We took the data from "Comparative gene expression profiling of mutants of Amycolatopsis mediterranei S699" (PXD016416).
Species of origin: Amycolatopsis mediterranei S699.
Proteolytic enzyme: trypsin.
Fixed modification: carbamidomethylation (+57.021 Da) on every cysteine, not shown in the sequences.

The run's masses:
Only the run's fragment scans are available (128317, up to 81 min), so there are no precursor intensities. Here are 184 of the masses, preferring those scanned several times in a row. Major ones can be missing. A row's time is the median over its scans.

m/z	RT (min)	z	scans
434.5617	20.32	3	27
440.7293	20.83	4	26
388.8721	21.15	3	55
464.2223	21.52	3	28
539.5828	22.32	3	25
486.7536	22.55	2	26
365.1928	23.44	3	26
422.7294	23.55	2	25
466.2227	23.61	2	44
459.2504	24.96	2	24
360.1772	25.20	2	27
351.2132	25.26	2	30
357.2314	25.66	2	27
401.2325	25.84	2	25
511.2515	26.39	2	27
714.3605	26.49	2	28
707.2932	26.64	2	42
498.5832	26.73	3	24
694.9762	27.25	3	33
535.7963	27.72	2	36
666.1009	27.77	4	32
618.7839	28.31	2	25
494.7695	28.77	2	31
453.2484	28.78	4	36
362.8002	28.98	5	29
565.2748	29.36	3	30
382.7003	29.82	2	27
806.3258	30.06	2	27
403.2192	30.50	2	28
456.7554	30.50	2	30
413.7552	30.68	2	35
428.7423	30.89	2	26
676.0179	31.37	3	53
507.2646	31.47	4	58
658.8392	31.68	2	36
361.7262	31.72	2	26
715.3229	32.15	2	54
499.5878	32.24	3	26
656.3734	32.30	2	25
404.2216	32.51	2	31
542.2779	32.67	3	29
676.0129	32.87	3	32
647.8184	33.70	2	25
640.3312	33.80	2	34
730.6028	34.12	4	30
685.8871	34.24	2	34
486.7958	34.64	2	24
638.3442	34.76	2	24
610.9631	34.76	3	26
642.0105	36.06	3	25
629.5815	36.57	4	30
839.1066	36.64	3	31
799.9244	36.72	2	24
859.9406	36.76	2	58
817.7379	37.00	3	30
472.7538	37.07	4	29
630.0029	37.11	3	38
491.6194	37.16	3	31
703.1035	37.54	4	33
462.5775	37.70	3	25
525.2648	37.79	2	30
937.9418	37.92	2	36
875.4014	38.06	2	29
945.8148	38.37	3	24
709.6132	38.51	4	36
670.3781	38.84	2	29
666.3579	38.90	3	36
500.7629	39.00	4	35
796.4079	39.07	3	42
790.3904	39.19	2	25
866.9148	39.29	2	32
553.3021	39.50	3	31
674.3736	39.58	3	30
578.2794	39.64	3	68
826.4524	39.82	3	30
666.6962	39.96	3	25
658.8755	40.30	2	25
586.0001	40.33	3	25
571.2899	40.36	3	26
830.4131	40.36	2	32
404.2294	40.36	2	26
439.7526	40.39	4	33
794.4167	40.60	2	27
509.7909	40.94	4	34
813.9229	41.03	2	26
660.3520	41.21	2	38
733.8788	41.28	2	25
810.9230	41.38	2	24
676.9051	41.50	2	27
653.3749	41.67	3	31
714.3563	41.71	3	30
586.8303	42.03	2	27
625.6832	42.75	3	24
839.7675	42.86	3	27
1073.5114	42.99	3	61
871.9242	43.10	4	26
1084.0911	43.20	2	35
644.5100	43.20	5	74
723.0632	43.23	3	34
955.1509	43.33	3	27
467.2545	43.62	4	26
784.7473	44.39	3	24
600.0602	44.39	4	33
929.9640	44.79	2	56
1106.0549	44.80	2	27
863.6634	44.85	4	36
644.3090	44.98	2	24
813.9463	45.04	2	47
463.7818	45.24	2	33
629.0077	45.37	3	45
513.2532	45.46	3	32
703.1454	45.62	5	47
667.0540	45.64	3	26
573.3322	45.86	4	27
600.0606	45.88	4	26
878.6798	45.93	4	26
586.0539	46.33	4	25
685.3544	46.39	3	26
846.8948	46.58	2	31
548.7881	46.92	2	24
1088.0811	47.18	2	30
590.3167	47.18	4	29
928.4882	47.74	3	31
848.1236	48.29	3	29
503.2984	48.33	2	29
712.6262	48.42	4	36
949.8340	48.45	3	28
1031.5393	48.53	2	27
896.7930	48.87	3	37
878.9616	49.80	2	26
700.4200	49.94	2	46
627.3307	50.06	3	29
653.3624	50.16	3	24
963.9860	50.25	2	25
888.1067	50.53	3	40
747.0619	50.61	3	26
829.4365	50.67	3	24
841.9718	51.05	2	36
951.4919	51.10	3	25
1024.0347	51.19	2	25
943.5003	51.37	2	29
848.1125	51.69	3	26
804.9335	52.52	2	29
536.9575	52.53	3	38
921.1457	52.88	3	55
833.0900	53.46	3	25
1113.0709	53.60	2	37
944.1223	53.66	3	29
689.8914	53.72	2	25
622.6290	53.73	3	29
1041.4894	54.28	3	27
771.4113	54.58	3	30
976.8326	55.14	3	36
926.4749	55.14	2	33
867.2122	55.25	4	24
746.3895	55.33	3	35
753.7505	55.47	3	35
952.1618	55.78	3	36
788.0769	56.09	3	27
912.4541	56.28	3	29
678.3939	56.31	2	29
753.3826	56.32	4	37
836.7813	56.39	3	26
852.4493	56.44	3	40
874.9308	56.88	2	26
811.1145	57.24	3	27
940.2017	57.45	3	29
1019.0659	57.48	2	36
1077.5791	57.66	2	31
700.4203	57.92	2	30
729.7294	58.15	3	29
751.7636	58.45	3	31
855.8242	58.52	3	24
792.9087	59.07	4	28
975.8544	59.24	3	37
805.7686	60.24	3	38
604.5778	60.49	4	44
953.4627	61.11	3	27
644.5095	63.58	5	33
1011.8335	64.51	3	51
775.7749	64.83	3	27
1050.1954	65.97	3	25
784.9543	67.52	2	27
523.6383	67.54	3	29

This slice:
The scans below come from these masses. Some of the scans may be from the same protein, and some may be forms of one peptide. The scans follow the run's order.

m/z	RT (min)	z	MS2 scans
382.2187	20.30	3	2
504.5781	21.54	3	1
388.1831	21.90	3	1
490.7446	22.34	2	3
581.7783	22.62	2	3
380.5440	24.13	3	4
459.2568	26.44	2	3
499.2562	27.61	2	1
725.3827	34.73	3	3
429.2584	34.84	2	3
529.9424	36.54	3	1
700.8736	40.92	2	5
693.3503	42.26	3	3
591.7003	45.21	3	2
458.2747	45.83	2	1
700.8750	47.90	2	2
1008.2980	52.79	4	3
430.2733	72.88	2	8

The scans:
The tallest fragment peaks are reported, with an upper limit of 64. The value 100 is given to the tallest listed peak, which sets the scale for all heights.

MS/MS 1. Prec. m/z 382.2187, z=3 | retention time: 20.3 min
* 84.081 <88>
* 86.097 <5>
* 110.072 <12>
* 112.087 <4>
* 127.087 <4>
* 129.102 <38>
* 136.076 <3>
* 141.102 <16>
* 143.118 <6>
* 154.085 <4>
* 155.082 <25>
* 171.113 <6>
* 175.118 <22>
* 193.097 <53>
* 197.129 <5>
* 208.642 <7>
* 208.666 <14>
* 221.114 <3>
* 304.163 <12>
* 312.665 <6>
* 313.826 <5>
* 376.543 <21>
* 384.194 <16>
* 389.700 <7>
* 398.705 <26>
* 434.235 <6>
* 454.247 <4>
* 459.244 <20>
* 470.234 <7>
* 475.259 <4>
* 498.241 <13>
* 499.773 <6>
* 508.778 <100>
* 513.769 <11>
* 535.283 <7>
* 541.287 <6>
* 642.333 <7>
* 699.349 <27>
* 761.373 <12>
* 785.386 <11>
Peptide call: KVRPETSATR
Confidence: 99%
Could also be: n/a
Protein: histidine kinase (RAM_40970, A0A9R0UD87)
Fragment assignments:
84.081,imm(K-17)
112.087,imm(R-17)
175.118,y1
376.543,precursor-17^3
434.235,y4
459.244,y8^2
499.773,y9-18^2
508.778,y9^2
535.283,y5
761.373,y7

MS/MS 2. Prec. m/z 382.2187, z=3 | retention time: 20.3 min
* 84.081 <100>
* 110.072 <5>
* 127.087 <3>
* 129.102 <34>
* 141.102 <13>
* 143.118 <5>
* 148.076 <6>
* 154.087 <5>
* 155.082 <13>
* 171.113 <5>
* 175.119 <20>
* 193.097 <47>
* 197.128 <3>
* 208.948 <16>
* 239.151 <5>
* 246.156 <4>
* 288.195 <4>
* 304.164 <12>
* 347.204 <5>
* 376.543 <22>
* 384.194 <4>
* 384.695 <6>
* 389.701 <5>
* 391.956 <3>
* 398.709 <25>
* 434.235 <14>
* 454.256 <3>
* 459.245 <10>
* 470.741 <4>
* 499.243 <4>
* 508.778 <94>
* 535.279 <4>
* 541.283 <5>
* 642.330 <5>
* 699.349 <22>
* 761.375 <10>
The same precursor as scan 1 and at about the same time. Recurring here: scan 1's y1, y4, y5, y7, y8^2 and y9^2.
Peptide call: KVRPETSATR
Confidence: 99%
Could also be: n/a
Protein: histidine kinase (RAM_40970, A0A9R0UD87)
Fragment assignments:
84.081,imm(K-17)
175.119,y1
347.204,y3
376.543,precursor-17^3
434.235,y4
459.245,y8^2
508.778,y9^2
535.279,y5
761.375,y7

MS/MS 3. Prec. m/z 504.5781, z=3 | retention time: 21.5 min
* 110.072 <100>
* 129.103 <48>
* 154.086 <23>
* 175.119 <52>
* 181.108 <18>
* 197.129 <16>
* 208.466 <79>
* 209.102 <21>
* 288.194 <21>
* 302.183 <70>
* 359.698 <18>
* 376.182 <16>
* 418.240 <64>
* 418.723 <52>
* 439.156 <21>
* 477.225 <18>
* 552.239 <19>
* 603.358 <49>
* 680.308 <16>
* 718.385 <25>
Peptide call: HADDLQNDGKGSVR
Confidence: 99%
Could also be: n/a
Protein: RNA polymerase sigma-70 factor, ECF subfamily protein (RAM_31165, A0A9R0P1R3)
Fragment assignments:
110.072,imm(H)
175.119,y1
181.108,a2
209.102,b2
302.183,y6^2
359.698,y7^2
418.240,y4
439.156,b4
552.239,b5
603.358,y6
680.308,b6
718.385,y7

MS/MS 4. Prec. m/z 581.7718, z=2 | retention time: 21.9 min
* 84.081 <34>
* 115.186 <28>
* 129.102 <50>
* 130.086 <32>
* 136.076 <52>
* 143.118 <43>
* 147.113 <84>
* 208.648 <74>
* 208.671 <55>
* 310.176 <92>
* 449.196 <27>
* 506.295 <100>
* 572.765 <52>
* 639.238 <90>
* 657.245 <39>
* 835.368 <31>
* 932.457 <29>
Peptide call: ETSSHDPVYK
Confidence: 90%
Could also be: n/a
Protein: DNA (cytosine-5-)-methyltransferase (RAM_47315, A0A9R0P7P9)
Fragment assignments:
84.081,imm(K-17)
129.102,y1-18
130.086,y1-17
136.076,imm(Y)
147.113,y1
310.176,y2
506.295,y4
572.765,precursor-18^2
639.238,b6-18
657.245,b6
835.368,b8-18
932.457,y8

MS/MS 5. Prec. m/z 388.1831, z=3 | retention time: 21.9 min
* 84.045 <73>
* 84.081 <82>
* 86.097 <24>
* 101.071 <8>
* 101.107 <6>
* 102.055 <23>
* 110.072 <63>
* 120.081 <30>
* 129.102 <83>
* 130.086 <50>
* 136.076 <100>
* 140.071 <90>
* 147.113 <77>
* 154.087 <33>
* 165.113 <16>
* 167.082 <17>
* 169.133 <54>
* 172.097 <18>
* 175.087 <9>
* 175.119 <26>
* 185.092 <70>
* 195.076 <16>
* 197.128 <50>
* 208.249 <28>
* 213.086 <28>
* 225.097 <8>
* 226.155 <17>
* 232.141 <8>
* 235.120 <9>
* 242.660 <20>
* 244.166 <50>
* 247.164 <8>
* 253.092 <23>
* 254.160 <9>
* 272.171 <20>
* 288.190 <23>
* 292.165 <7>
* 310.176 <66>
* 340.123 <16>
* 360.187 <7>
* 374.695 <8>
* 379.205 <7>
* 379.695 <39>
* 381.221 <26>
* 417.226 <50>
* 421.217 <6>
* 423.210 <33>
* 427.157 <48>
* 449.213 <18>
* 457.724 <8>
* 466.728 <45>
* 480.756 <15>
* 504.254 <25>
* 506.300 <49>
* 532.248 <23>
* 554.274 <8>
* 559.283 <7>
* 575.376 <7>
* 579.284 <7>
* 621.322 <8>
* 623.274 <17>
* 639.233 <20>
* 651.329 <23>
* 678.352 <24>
The same neutral mass as scan 4, in a different charge state and at about the same time. The peaks in common include that scan's y1, y2 and y4.
Peptide call: ETSSHDPVYK
Confidence: 99%
Could also be: n/a
Protein: DNA (cytosine-5-)-methyltransferase (RAM_47315, A0A9R0P7P9)
Fragment assignments:
84.045,imm(E-18)
84.081,imm(K-17)
101.107,imm(K)
102.055,a1
110.072,imm(H)
129.102,y1-18
130.086,y1-17
136.076,imm(Y)
147.113,y1
213.086,b2-18
292.165,y2-18
310.176,y2
340.123,SHD internal
379.695,y6^2
423.210,y7^2
427.157,SSHD internal
449.213,HDPV internal
457.724,y8-18^2
466.728,y8^2
506.300,y4
621.322,y5
639.233,b6-18

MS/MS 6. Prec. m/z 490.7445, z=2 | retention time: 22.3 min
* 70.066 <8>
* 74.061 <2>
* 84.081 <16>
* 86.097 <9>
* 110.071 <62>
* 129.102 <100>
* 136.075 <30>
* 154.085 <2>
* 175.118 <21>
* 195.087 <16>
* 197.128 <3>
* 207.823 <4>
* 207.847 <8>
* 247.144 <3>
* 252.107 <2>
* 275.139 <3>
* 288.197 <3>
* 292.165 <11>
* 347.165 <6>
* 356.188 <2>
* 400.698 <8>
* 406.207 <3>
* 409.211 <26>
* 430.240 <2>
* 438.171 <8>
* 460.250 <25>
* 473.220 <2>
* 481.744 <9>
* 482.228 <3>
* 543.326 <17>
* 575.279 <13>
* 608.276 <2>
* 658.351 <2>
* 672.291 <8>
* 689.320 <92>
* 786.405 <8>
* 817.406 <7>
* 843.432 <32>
Peptide call: HGGADLGPTR
Confidence: 90%
Could also be: n/a
Protein: DNA (cytosine-5-)-methyltransferase (RAM_47315, A0A9R0P7P9)
Fragment assignments:
70.066,imm(P)
74.061,imm(T)
86.097,imm(L/I)
110.071,imm(H)
175.118,y1
195.087,b2
252.107,b3
356.188,y3-17
430.240,y4
438.171,b5
481.744,precursor-18^2
482.228,precursor-17^2
543.326,y5
608.276,b7
658.351,y6
786.405,y8
843.432,y9
Further peaks fit a co-eluting peptide: YKNDLGDR, charge 2, m/z 490.74; its peaks: b2 292.165, y3 347.165, b3 406.207, y4 460.250, y5 575.279, y6 689.320

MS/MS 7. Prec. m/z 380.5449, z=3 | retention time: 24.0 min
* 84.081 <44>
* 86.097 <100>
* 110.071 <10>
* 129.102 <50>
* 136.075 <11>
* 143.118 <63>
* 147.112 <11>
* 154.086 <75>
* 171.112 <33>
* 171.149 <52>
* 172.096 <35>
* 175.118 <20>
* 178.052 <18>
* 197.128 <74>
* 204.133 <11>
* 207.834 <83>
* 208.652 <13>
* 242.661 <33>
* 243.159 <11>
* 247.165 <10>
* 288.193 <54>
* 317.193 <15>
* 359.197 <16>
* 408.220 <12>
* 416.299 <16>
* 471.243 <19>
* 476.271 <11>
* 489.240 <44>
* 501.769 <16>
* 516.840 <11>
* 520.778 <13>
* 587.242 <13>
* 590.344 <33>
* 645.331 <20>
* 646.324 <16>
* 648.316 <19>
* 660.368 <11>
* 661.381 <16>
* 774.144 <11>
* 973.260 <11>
Peptide call: no reliable match

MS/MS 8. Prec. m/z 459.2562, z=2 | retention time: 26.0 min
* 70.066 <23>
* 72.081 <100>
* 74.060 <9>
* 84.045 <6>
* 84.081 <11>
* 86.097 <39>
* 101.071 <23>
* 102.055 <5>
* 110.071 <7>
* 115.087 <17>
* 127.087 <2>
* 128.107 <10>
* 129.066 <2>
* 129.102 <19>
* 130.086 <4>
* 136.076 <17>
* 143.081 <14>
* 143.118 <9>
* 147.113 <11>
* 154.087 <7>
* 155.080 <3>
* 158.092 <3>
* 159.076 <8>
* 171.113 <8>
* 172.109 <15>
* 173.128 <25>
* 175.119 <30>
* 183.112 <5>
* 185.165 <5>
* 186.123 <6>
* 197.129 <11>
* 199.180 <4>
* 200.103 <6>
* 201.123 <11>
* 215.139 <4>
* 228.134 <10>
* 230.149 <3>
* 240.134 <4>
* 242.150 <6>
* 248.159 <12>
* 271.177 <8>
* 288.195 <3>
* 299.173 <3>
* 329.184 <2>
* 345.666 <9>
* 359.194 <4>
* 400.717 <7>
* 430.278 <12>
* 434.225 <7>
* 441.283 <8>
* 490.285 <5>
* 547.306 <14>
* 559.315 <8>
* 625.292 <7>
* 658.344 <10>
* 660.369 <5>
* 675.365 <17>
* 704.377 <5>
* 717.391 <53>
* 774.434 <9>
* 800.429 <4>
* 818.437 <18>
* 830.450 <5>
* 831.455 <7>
Peptide call: VTGTEAALR
Confidence: 99%
Could also be: n/a
Protein: histidine kinase (RAM_40970, A0A9R0UD87)
Fragment assignments:
72.081,imm(V)
74.060,imm(T)
84.045,imm(E-18)
86.097,imm(L/I)
102.055,imm(E)
115.087,AA-28 internal
143.081,AA internal
158.092,y1-17
159.076,TG internal
173.128,a2
175.119,y1
183.112,b2-18
201.123,b2
230.149,a3
240.134,b3-18
271.177,y2-17
359.194,b4
400.717,y8-18^2
430.278,y4
559.315,y5
660.369,y6
717.391,y7
800.429,y8-18
818.437,y8

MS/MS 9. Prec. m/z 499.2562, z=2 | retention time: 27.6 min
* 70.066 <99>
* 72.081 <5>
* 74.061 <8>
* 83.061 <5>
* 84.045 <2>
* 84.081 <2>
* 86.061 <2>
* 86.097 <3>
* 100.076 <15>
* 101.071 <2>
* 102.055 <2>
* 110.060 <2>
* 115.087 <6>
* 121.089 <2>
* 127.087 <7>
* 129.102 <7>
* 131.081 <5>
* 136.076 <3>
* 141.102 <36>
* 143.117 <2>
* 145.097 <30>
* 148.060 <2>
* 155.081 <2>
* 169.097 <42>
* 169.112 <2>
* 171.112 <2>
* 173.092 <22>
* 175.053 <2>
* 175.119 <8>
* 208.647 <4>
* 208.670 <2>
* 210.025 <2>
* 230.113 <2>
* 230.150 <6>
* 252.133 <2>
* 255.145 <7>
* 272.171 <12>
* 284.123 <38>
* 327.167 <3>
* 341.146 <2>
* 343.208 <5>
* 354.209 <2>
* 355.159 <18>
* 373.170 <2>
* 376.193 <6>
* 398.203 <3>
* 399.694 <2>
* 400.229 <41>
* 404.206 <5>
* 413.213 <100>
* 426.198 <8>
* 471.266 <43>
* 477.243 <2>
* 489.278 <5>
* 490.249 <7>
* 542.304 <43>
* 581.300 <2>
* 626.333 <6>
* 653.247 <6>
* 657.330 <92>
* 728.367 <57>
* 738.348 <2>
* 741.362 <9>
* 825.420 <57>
Peptide call: ATPADAAGAPR
Confidence: 99%
Could also be: n/a
Protein: Polyketide cyclase / dehydrase and lipid transport (RAM_12440, A0A9R0U7U4)
Fragment assignments:
70.066,imm(P)
74.061,imm(T)
141.102,PA-28 internal
145.097,a2
155.081,b2-18
169.097,PA internal
173.092,b2
175.119,y1
252.133,b3-18
255.145,y2-17
272.171,y2
284.123,PAD internal
343.208,y3
355.159,PADA internal
400.229,y4
404.206,y9-18^2
413.213,y9^2
426.198,PADAA internal
471.266,y5
490.249,precursor-18^2
542.304,y6
657.330,y7
728.367,y8
825.420,y9

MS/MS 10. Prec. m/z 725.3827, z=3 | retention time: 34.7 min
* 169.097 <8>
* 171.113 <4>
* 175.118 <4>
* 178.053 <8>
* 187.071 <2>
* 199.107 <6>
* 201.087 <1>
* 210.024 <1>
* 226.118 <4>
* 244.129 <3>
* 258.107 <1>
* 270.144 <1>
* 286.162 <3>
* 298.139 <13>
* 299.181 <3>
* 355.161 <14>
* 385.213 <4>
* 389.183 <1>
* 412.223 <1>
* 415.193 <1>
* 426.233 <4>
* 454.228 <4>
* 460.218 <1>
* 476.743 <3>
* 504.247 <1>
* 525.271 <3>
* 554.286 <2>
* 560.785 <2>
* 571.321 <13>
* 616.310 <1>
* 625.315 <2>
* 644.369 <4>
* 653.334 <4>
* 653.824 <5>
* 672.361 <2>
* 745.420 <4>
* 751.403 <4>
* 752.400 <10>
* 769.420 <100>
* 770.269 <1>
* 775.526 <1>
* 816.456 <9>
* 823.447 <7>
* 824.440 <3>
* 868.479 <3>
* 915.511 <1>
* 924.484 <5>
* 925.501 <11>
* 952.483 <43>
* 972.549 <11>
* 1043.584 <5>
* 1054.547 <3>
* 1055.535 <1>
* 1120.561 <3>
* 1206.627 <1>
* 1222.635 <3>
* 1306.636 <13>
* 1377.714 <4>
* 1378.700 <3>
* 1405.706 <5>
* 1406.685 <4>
Peptide call: AARPQEVAEPAEGVPTPAVER
Confidence: 90%
Could also be: n/a
Protein: RNA polymerase sigma-70 factor, ECF subfamily protein (RAM_31165, A0A9R0P1R3)
Fragment assignments:
169.097,PA internal
171.113,VA internal
175.118,y1
187.071,EG internal
199.107,PT internal
201.087,AE internal
226.118,PQ internal
258.107,QE internal
270.144,TPA internal
286.162,y5^2
298.139,AEP internal
299.181,b3
355.161,PQE internal
385.213,y7^2
412.223,b8^2
426.233,y8-17^2
454.228,PQEV internal
476.743,b9^2
525.271,b10^2
554.286,y5-17
560.785,b11^2
571.321,y5
616.310,b12-18^2
625.315,b12^2
653.334,b6
653.824,b13^2
672.361,y6
751.403,y7-18
752.400,b7
769.420,y7
823.447,b8
868.479,y8
924.484,a9
925.501,y9
952.483,b9
1054.547,y10
1120.561,b11
1222.635,y12
1306.636,b13
1377.714,a14
1405.706,b14

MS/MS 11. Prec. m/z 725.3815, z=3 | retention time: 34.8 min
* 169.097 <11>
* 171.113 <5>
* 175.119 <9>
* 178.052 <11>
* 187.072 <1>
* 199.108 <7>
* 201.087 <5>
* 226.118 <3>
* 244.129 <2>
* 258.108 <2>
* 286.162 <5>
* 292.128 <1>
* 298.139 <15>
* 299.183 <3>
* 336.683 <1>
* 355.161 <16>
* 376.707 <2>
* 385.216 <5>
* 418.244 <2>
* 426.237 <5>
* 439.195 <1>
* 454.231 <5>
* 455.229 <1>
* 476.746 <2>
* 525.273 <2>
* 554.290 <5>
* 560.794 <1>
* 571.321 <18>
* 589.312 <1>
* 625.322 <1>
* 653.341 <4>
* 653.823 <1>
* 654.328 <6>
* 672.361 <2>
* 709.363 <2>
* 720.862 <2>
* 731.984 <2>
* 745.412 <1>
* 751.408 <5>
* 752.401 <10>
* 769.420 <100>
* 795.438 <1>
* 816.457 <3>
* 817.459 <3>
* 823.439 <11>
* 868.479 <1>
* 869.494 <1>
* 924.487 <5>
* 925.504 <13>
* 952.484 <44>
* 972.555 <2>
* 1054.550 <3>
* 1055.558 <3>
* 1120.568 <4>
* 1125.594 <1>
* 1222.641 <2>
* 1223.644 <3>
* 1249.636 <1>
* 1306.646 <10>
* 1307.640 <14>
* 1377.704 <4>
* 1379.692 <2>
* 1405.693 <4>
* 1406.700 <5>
The same precursor as scan 10 and at about the same time. Recurring here: scan 10's y5^2, y6, y7, y7^2, y8, y9, y10 and y12.
Peptide call: AARPQEVAEPAEGVPTPAVER
Confidence: 99%
Could also be: n/a
Protein: RNA polymerase sigma-70 factor, ECF subfamily protein (RAM_31165, A0A9R0P1R3)
Fragment assignments:
169.097,PA internal
171.113,VA internal
175.119,y1
187.072,EG internal
199.108,PT internal
201.087,AE internal
226.118,PQ internal
258.108,QE internal
286.162,y5^2
298.139,AEP internal
299.183,b3
336.683,y6^2
355.161,PQE internal
376.707,b7^2
385.216,y7^2
426.237,y8-17^2
454.231,PQEV internal
476.746,b9^2
525.273,b10^2
554.290,y5-17
560.794,b11^2
571.321,y5
625.322,b12^2
653.341,b6
653.823,b13^2
672.361,y6
751.408,y7-18
752.401,b7
769.420,y7
823.439,b8
868.479,y8
924.487,a9
925.504,y9
952.484,b9
1054.550,y10
1055.558,y10 M+1
1120.568,b11
1125.594,y11
1222.641,y12
1249.636,b12
1306.646,b13
1307.640,b13 M+1
1377.704,a14
1405.693,b14
1406.700,b14 M+1

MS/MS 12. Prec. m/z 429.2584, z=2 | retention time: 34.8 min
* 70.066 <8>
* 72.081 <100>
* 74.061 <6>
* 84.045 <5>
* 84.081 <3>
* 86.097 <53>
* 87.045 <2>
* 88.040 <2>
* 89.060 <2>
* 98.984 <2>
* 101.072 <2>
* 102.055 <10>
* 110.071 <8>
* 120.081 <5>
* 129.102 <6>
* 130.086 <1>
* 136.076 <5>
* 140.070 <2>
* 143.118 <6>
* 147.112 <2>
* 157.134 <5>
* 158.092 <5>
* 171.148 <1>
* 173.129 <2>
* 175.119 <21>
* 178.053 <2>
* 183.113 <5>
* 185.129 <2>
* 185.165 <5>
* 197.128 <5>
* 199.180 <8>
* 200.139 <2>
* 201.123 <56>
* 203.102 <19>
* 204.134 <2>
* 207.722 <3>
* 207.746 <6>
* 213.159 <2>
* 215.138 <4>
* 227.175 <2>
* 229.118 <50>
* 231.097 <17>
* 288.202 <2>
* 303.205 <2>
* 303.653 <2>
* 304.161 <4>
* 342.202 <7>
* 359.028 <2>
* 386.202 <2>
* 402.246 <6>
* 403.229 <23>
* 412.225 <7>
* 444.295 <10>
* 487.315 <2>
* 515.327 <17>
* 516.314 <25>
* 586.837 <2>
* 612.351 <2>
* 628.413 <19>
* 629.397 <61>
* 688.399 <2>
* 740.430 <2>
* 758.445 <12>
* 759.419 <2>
Peptide call: VELIVER
Confidence: 99%
Could also be: n/a
Protein: histidine kinase (RAM_40970, A0A9R0UD87)
Fragment assignments:
72.081,imm(V)
84.045,imm(E-18)
86.097,imm(L/I)
102.055,imm(E)
158.092,y1-17
175.119,y1
185.165,IV-28 internal
199.180,LI-28 internal
201.123,a2
213.159,IV internal
227.175,LI internal
229.118,b2
304.161,y2
342.202,b3
386.202,y3-17
403.229,y3
516.314,y4
629.397,y5
740.430,y6-18
758.445,y6

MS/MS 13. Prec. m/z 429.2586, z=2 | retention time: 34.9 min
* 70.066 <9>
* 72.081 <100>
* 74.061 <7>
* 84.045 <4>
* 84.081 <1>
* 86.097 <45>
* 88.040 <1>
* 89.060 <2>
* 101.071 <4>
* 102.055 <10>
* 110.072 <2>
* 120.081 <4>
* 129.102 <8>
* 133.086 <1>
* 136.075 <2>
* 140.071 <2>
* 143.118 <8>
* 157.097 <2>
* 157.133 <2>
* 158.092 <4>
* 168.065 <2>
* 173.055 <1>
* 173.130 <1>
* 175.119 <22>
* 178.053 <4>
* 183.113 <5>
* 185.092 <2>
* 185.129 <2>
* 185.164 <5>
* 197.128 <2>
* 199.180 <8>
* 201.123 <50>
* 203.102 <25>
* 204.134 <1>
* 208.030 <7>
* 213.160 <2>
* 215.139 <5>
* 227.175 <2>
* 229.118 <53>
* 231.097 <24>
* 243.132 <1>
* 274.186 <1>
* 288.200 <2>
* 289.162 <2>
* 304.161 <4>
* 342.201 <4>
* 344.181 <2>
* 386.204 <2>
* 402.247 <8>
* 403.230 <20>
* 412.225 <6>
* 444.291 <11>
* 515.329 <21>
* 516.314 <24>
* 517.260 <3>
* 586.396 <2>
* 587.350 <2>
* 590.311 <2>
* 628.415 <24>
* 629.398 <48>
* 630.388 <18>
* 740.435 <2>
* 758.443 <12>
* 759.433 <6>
Same precursor as scan 12 and at about the same time. The peaks in common include that scan's b2, b3, y1, y2, y3, y4, y5 and y6.
Peptide call: VELIVER
Confidence: 99%
Could also be: n/a
Protein: histidine kinase (RAM_40970, A0A9R0UD87)
Fragment assignments:
72.081,imm(V)
84.045,imm(E-18)
86.097,imm(L/I)
102.055,imm(E)
158.092,y1-17
175.119,y1
185.164,IV-28 internal
199.180,LI-28 internal
201.123,a2
213.160,IV internal
215.139,EL-28 internal
227.175,LI internal
229.118,b2
243.132,EL internal
304.161,y2
342.201,b3
386.204,y3-17
403.230,y3
516.314,y4
629.398,y5
740.435,y6-18
758.443,y6
Further peaks fit a co-eluting peptide: TELAGIVR, charge 2, m/z 429.76; its peaks: b2 231.097, y2 274.186, b3 344.181, y4 444.291, y5 515.329, y6 628.415

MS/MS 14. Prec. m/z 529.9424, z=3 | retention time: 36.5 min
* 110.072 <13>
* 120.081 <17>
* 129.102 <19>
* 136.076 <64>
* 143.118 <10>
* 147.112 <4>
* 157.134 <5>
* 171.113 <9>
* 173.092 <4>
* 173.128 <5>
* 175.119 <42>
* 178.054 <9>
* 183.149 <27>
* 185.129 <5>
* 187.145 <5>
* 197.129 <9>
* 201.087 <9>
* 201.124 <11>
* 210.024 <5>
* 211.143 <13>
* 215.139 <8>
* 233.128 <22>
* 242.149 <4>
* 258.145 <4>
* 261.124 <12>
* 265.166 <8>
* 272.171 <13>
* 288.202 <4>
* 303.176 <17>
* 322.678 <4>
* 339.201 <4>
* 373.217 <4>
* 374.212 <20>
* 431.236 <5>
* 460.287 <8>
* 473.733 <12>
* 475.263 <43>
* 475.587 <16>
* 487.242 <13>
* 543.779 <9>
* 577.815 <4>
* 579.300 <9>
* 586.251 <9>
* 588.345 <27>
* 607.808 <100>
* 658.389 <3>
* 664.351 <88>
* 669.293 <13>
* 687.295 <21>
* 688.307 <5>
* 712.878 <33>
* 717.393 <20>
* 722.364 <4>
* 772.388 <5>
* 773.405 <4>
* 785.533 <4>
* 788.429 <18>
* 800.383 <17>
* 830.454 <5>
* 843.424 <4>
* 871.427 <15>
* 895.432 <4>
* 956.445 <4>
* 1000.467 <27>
Peptide call: YPLGALAEEDRPTR
Confidence: 99%
Could also be: n/a
Protein: Uncharacterized protein (RAM_39825, A0A9R0P573)
Fragment assignments:
136.076,imm(Y)
143.118,LG-28 internal
157.134,AL-28 internal
171.113,LG internal
173.092,AE-28 internal
175.119,y1
183.149,PL-28 internal
185.129,AL internal
201.087,AE internal
211.143,PL internal
233.128,a2
242.149,LGA internal
261.124,b2
265.166,y4^2
322.678,y5^2
339.201,PLGA internal
373.217,y3
374.212,b3
431.236,b4
475.587,y13^3
487.242,y8^2
543.779,y9^2
579.300,y10^2
607.808,y11^2
664.351,y12^2
712.878,y13^2
773.405,y6
956.445,y8-17
Further peaks fit a co-eluting peptide: ARNDETLAELTAGAR, charge 3, m/z 529.94; its peaks: y3 303.176, y5 475.263, y6 588.345, y7 717.393, y8 788.429, b8 871.427, b9 1000.467

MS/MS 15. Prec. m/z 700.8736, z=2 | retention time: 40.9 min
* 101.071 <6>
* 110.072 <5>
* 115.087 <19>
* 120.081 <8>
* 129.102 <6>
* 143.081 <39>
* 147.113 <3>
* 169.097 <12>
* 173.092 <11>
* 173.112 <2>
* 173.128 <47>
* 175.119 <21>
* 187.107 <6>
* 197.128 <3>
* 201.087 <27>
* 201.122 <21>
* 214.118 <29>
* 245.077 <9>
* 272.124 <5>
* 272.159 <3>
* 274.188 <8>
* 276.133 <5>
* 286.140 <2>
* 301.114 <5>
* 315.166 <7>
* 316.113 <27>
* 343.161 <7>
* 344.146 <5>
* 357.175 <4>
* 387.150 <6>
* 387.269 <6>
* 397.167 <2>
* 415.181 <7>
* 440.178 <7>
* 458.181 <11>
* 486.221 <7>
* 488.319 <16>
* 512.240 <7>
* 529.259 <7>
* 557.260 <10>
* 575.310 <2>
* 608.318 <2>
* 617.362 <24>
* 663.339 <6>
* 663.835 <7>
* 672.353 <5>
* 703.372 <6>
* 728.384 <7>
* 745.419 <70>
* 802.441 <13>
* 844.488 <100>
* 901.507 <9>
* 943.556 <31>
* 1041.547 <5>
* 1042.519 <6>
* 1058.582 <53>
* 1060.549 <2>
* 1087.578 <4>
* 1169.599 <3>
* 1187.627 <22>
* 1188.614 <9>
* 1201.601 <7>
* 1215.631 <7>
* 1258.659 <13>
Peptide call: AAAEDVVQETLVR
Confidence: 99%
Could also be: n/a
Protein: RNA polymerase sigma-70 factor, ECF subfamily protein (RAM_31165, A0A9R0P1R3)
Fragment assignments:
101.071,imm(Q)
115.087,a2
143.081,b2
173.092,AE-28 internal
175.119,y1
201.087,AE internal
214.118,b3
245.077,ED internal
272.124,AAE internal
274.188,y2
315.166,a4
316.113,AED internal
343.161,b4
344.146,EDV internal
357.175,VQE internal
387.150,AAED internal
387.269,y3
415.181,AEDV internal
440.178,b5-18
488.319,y4
529.259,a6
557.260,b6
617.362,y5
745.419,y6
844.488,y7
943.556,y8
1041.547,y9-17
1058.582,y9
1187.627,y10
1258.659,y11

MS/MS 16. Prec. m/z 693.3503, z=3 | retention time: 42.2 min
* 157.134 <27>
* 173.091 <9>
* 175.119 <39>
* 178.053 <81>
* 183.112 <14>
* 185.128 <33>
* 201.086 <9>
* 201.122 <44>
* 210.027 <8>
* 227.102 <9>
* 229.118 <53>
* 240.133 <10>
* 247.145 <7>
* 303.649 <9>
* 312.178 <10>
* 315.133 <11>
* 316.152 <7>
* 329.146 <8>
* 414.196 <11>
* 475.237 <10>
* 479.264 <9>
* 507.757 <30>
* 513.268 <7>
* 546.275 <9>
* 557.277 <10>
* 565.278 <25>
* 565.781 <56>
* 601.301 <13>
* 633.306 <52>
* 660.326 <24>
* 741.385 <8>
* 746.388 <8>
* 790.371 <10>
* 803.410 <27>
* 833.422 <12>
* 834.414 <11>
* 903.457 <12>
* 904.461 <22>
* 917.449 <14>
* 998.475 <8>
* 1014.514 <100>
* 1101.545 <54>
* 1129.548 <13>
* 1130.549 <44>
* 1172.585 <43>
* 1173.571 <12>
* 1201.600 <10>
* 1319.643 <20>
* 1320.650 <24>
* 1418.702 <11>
Peptide call: LDSSGTVVFASPNGLSAYHR
Confidence: 99%
Could also be: n/a
Protein: histidine kinase (RAM_40970, A0A9R0UD87)
Fragment assignments:
175.119,y1
201.122,a2
229.118,b2
247.145,VF internal
312.178,y2
316.152,b3
475.237,y3
507.757,y9^2
546.275,y4
633.306,y5
660.326,b7
741.385,b8-18
746.388,y6
803.410,y7
917.449,y8
1014.514,y9
1101.545,y10
1172.585,y11
1319.643,y12
1320.650,y12 M+1
1418.702,y13

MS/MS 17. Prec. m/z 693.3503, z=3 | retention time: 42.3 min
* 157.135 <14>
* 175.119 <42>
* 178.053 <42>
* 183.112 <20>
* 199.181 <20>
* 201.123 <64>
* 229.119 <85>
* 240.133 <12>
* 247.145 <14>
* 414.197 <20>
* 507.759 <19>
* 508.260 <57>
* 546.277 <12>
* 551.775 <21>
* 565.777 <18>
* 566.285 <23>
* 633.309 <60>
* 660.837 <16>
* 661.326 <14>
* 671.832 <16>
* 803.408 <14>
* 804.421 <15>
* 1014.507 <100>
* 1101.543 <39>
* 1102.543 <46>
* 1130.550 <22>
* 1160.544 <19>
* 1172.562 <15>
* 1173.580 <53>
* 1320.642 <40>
The same precursor as scan 16 and at about the same time. Recurring here: that scan's b2, y1, y4, y5, y7, y9, y9^2 and y10.
Peptide call: LDSSGTVVFASPNGLSAYHR
Confidence: 90%
Could also be: n/a
Protein: histidine kinase (RAM_40970, A0A9R0UD87)
Fragment assignments:
175.119,y1
201.123,a2
229.119,b2
247.145,VF internal
507.759,y9^2
546.277,y4
633.309,y5
803.408,y7
1014.507,y9
1101.543,y10
1102.543,y10 M+1

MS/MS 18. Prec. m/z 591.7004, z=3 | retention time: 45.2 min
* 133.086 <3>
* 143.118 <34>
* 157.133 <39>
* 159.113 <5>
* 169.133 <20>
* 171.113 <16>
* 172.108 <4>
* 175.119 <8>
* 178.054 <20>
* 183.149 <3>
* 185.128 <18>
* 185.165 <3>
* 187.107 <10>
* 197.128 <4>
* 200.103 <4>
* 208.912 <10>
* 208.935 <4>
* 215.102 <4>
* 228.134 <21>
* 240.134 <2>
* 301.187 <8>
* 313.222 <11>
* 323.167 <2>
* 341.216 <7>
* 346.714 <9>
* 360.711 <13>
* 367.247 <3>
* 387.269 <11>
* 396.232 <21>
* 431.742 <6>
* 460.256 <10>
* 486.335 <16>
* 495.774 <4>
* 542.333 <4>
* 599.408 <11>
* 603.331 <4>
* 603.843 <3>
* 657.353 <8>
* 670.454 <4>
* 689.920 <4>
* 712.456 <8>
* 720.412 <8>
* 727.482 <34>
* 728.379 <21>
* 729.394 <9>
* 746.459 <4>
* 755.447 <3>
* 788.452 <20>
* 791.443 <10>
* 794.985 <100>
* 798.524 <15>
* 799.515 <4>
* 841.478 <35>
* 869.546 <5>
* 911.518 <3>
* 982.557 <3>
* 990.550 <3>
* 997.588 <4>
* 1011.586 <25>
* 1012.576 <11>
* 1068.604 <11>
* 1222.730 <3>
Peptide call: ALPLRPAGQAAGALVLVR
Confidence: 99%
Could also be: n/a
Protein: histidine kinase (RAM_40970, A0A9R0UD87)
Fragment assignments:
157.133,a2
175.119,y1
185.128,b2
200.103,AAG internal
367.247,PLR internal
387.269,y3
486.335,y4
670.454,y6
689.920,y14^2
727.482,y7
746.459,y15^2
794.985,y16^2
798.524,y8
869.546,y9
1222.730,y13
Further peaks fit a co-eluting peptide: AVGILADLQGPK, charge 2, m/z 591.35; its peaks: b2 171.113, b3 228.134, y3 301.187, b4 341.216, y5 542.333, y6 657.353, y8 841.478, y10 1011.586

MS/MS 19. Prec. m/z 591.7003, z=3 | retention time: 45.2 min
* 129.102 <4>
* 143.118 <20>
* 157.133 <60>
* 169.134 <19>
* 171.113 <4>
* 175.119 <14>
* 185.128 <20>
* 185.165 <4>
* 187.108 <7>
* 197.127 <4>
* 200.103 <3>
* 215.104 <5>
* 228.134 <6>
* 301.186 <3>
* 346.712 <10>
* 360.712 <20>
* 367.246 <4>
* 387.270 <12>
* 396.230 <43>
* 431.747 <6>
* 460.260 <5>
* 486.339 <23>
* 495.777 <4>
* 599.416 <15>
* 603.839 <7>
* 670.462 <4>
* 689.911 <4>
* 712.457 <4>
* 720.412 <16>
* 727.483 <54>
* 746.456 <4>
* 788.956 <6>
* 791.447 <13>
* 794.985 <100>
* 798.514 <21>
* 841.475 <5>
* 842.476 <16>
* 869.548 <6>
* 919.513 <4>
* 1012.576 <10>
The same precursor as scan 18 and at about the same time. The peaks in common include scan 18's y4, y6, y7, y8, y9, y14^2, y15^2 and y16^2.
Peptide call: ALPLRPAGQAAGALVLVR
Confidence: 99%
Could also be: n/a
Protein: histidine kinase (RAM_40970, A0A9R0UD87)
Fragment assignments:
157.133,a2
175.119,y1
185.128,b2
200.103,QA internal
367.246,PLR internal
387.270,y3
486.339,y4
599.416,y5
670.462,y6
689.911,y14^2
727.483,y7
746.456,y15^2
794.985,y16^2
798.514,y8
869.548,y9

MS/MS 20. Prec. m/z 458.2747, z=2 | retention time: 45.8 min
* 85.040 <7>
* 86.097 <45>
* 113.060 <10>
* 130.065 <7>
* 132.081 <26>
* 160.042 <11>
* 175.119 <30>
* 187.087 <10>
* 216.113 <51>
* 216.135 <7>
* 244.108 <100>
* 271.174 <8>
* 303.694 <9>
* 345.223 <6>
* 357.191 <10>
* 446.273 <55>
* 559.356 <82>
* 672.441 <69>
Peptide call: GWLLTVAR
Confidence: 99%
Could also be: n/a
Protein: RNA polymerase sigma-70 factor, ECF subfamily protein (RAM_31165, A0A9R0P1R3)
Fragment assignments:
86.097,imm(L/I)
175.119,y1
216.113,a2
244.108,b2
271.174,y5-18^2
345.223,y3
357.191,b3
446.273,y4
559.356,y5
672.441,y6

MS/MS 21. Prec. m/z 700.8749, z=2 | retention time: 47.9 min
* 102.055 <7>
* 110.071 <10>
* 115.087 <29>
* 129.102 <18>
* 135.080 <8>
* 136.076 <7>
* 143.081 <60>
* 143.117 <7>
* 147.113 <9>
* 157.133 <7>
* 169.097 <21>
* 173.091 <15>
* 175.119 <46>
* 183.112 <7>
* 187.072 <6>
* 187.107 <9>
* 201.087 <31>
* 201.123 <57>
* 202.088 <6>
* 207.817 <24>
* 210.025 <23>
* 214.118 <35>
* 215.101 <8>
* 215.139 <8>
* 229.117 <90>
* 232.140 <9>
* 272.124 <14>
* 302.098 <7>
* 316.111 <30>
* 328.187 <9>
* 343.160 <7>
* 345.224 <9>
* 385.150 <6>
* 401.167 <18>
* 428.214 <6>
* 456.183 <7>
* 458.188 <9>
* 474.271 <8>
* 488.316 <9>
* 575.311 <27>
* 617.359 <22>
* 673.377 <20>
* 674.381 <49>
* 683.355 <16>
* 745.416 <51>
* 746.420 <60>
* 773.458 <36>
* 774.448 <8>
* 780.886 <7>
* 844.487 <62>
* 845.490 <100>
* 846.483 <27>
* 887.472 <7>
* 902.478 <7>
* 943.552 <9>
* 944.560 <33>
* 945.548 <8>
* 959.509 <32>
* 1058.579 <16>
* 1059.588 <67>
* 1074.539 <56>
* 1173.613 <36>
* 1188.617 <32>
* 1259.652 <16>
The same precursor as scan 15, but 7 min later. The peaks in common include that scan's b4, y1, y4, y5, y6, y7, y8 and y9.
Peptide call: AAAEDVVQETLVR
Confidence: 99%
Could also be: n/a
Protein: RNA polymerase sigma-70 factor, ECF subfamily protein (RAM_31165, A0A9R0P1R3)
Fragment assignments:
102.055,imm(E)
115.087,a2
143.081,b2
175.119,y1
214.118,b3
272.124,AAE internal
316.111,AED internal
343.160,b4
458.188,b5
488.316,y4
617.359,y5
745.416,y6
844.487,y7
943.552,y8
1058.579,y9

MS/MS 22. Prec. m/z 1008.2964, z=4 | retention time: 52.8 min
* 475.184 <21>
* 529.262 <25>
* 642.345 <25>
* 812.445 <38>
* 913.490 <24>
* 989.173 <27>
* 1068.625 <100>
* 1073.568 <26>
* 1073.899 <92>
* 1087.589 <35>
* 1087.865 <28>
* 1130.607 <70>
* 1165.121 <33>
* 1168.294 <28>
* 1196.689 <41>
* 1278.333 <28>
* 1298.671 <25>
Peptide call: no confident match

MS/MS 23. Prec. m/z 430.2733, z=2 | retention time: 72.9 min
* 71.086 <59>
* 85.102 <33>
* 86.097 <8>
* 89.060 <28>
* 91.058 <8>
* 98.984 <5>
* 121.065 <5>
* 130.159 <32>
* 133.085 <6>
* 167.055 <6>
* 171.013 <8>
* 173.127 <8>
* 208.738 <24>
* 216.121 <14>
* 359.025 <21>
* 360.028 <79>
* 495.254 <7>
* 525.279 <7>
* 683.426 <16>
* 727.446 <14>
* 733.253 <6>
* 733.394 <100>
Peptide call: no reliable match

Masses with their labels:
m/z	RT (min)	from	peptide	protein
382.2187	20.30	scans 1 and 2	KVRPETSATR	histidine kinase (A0A9R0UD87)
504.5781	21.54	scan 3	HADDLQNDGKGSVR	RNA polymerase sigma-70 factor, ECF subfamily protein (A0A9R0P1R3)
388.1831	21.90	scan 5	ETSSHDPVYK	DNA (cytosine-5-)-methyltransferase (A0A9R0P7P9)
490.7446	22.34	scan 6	HGGADLGPTR	DNA (cytosine-5-)-methyltransferase (A0A9R0P7P9)
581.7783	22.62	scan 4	ETSSHDPVYK	DNA (cytosine-5-)-methyltransferase (A0A9R0P7P9)
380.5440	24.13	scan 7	no label	-
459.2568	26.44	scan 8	VTGTEAALR	histidine kinase (A0A9R0UD87)
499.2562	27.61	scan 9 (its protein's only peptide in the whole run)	ATPADAAGAPR	Polyketide cyclase / dehydrase and lipid transport (A0A9R0U7U4) (rests on one peptide)
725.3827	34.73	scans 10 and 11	AARPQEVAEPAEGVPTPAVER	RNA polymerase sigma-70 factor, ECF subfamily protein (A0A9R0P1R3)
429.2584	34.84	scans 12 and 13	VELIVER	histidine kinase (A0A9R0UD87)
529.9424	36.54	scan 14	YPLGALAEEDRPTR	Uncharacterized protein (A0A9R0P573)
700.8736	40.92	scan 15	AAAEDVVQETLVR	RNA polymerase sigma-70 factor, ECF subfamily protein (A0A9R0P1R3)
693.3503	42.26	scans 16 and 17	LDSSGTVVFASPNGLSAYHR	histidine kinase (A0A9R0UD87)
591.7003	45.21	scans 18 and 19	ALPLRPAGQAAGALVLVR	histidine kinase (A0A9R0UD87)
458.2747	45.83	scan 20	GWLLTVAR	RNA polymerase sigma-70 factor, ECF subfamily protein (A0A9R0P1R3)
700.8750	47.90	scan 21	AAAEDVVQETLVR	RNA polymerase sigma-70 factor, ECF subfamily protein (A0A9R0P1R3)
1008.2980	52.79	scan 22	no label	-
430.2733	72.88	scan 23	no label	-

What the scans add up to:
- Scans 1, 2, 8, 12, 13, 16, 17, 18 and 19: 5 peptides of histidine kinase (RAM_40970, A0A9R0UD87). These scans cover residues 187-206, 265-282, 426-432 and 481-499 of its 506 residues.
- Scans 3, 10, 11, 15, 20 and 21: 4 peptides of RNA polymerase sigma-70 factor, ECF subfamily protein (RAM_31165, A0A9R0P1R3). These scans cover residues 74-86, 90-111 and 122-142 of its 217 residues.
- Scans 4, 5 and 6: 2 peptides of DNA (cytosine-5-)-methyltransferase (RAM_47315, A0A9R0P7P9). These scans cover residues 239-248 and 346-355 of its 435 residues.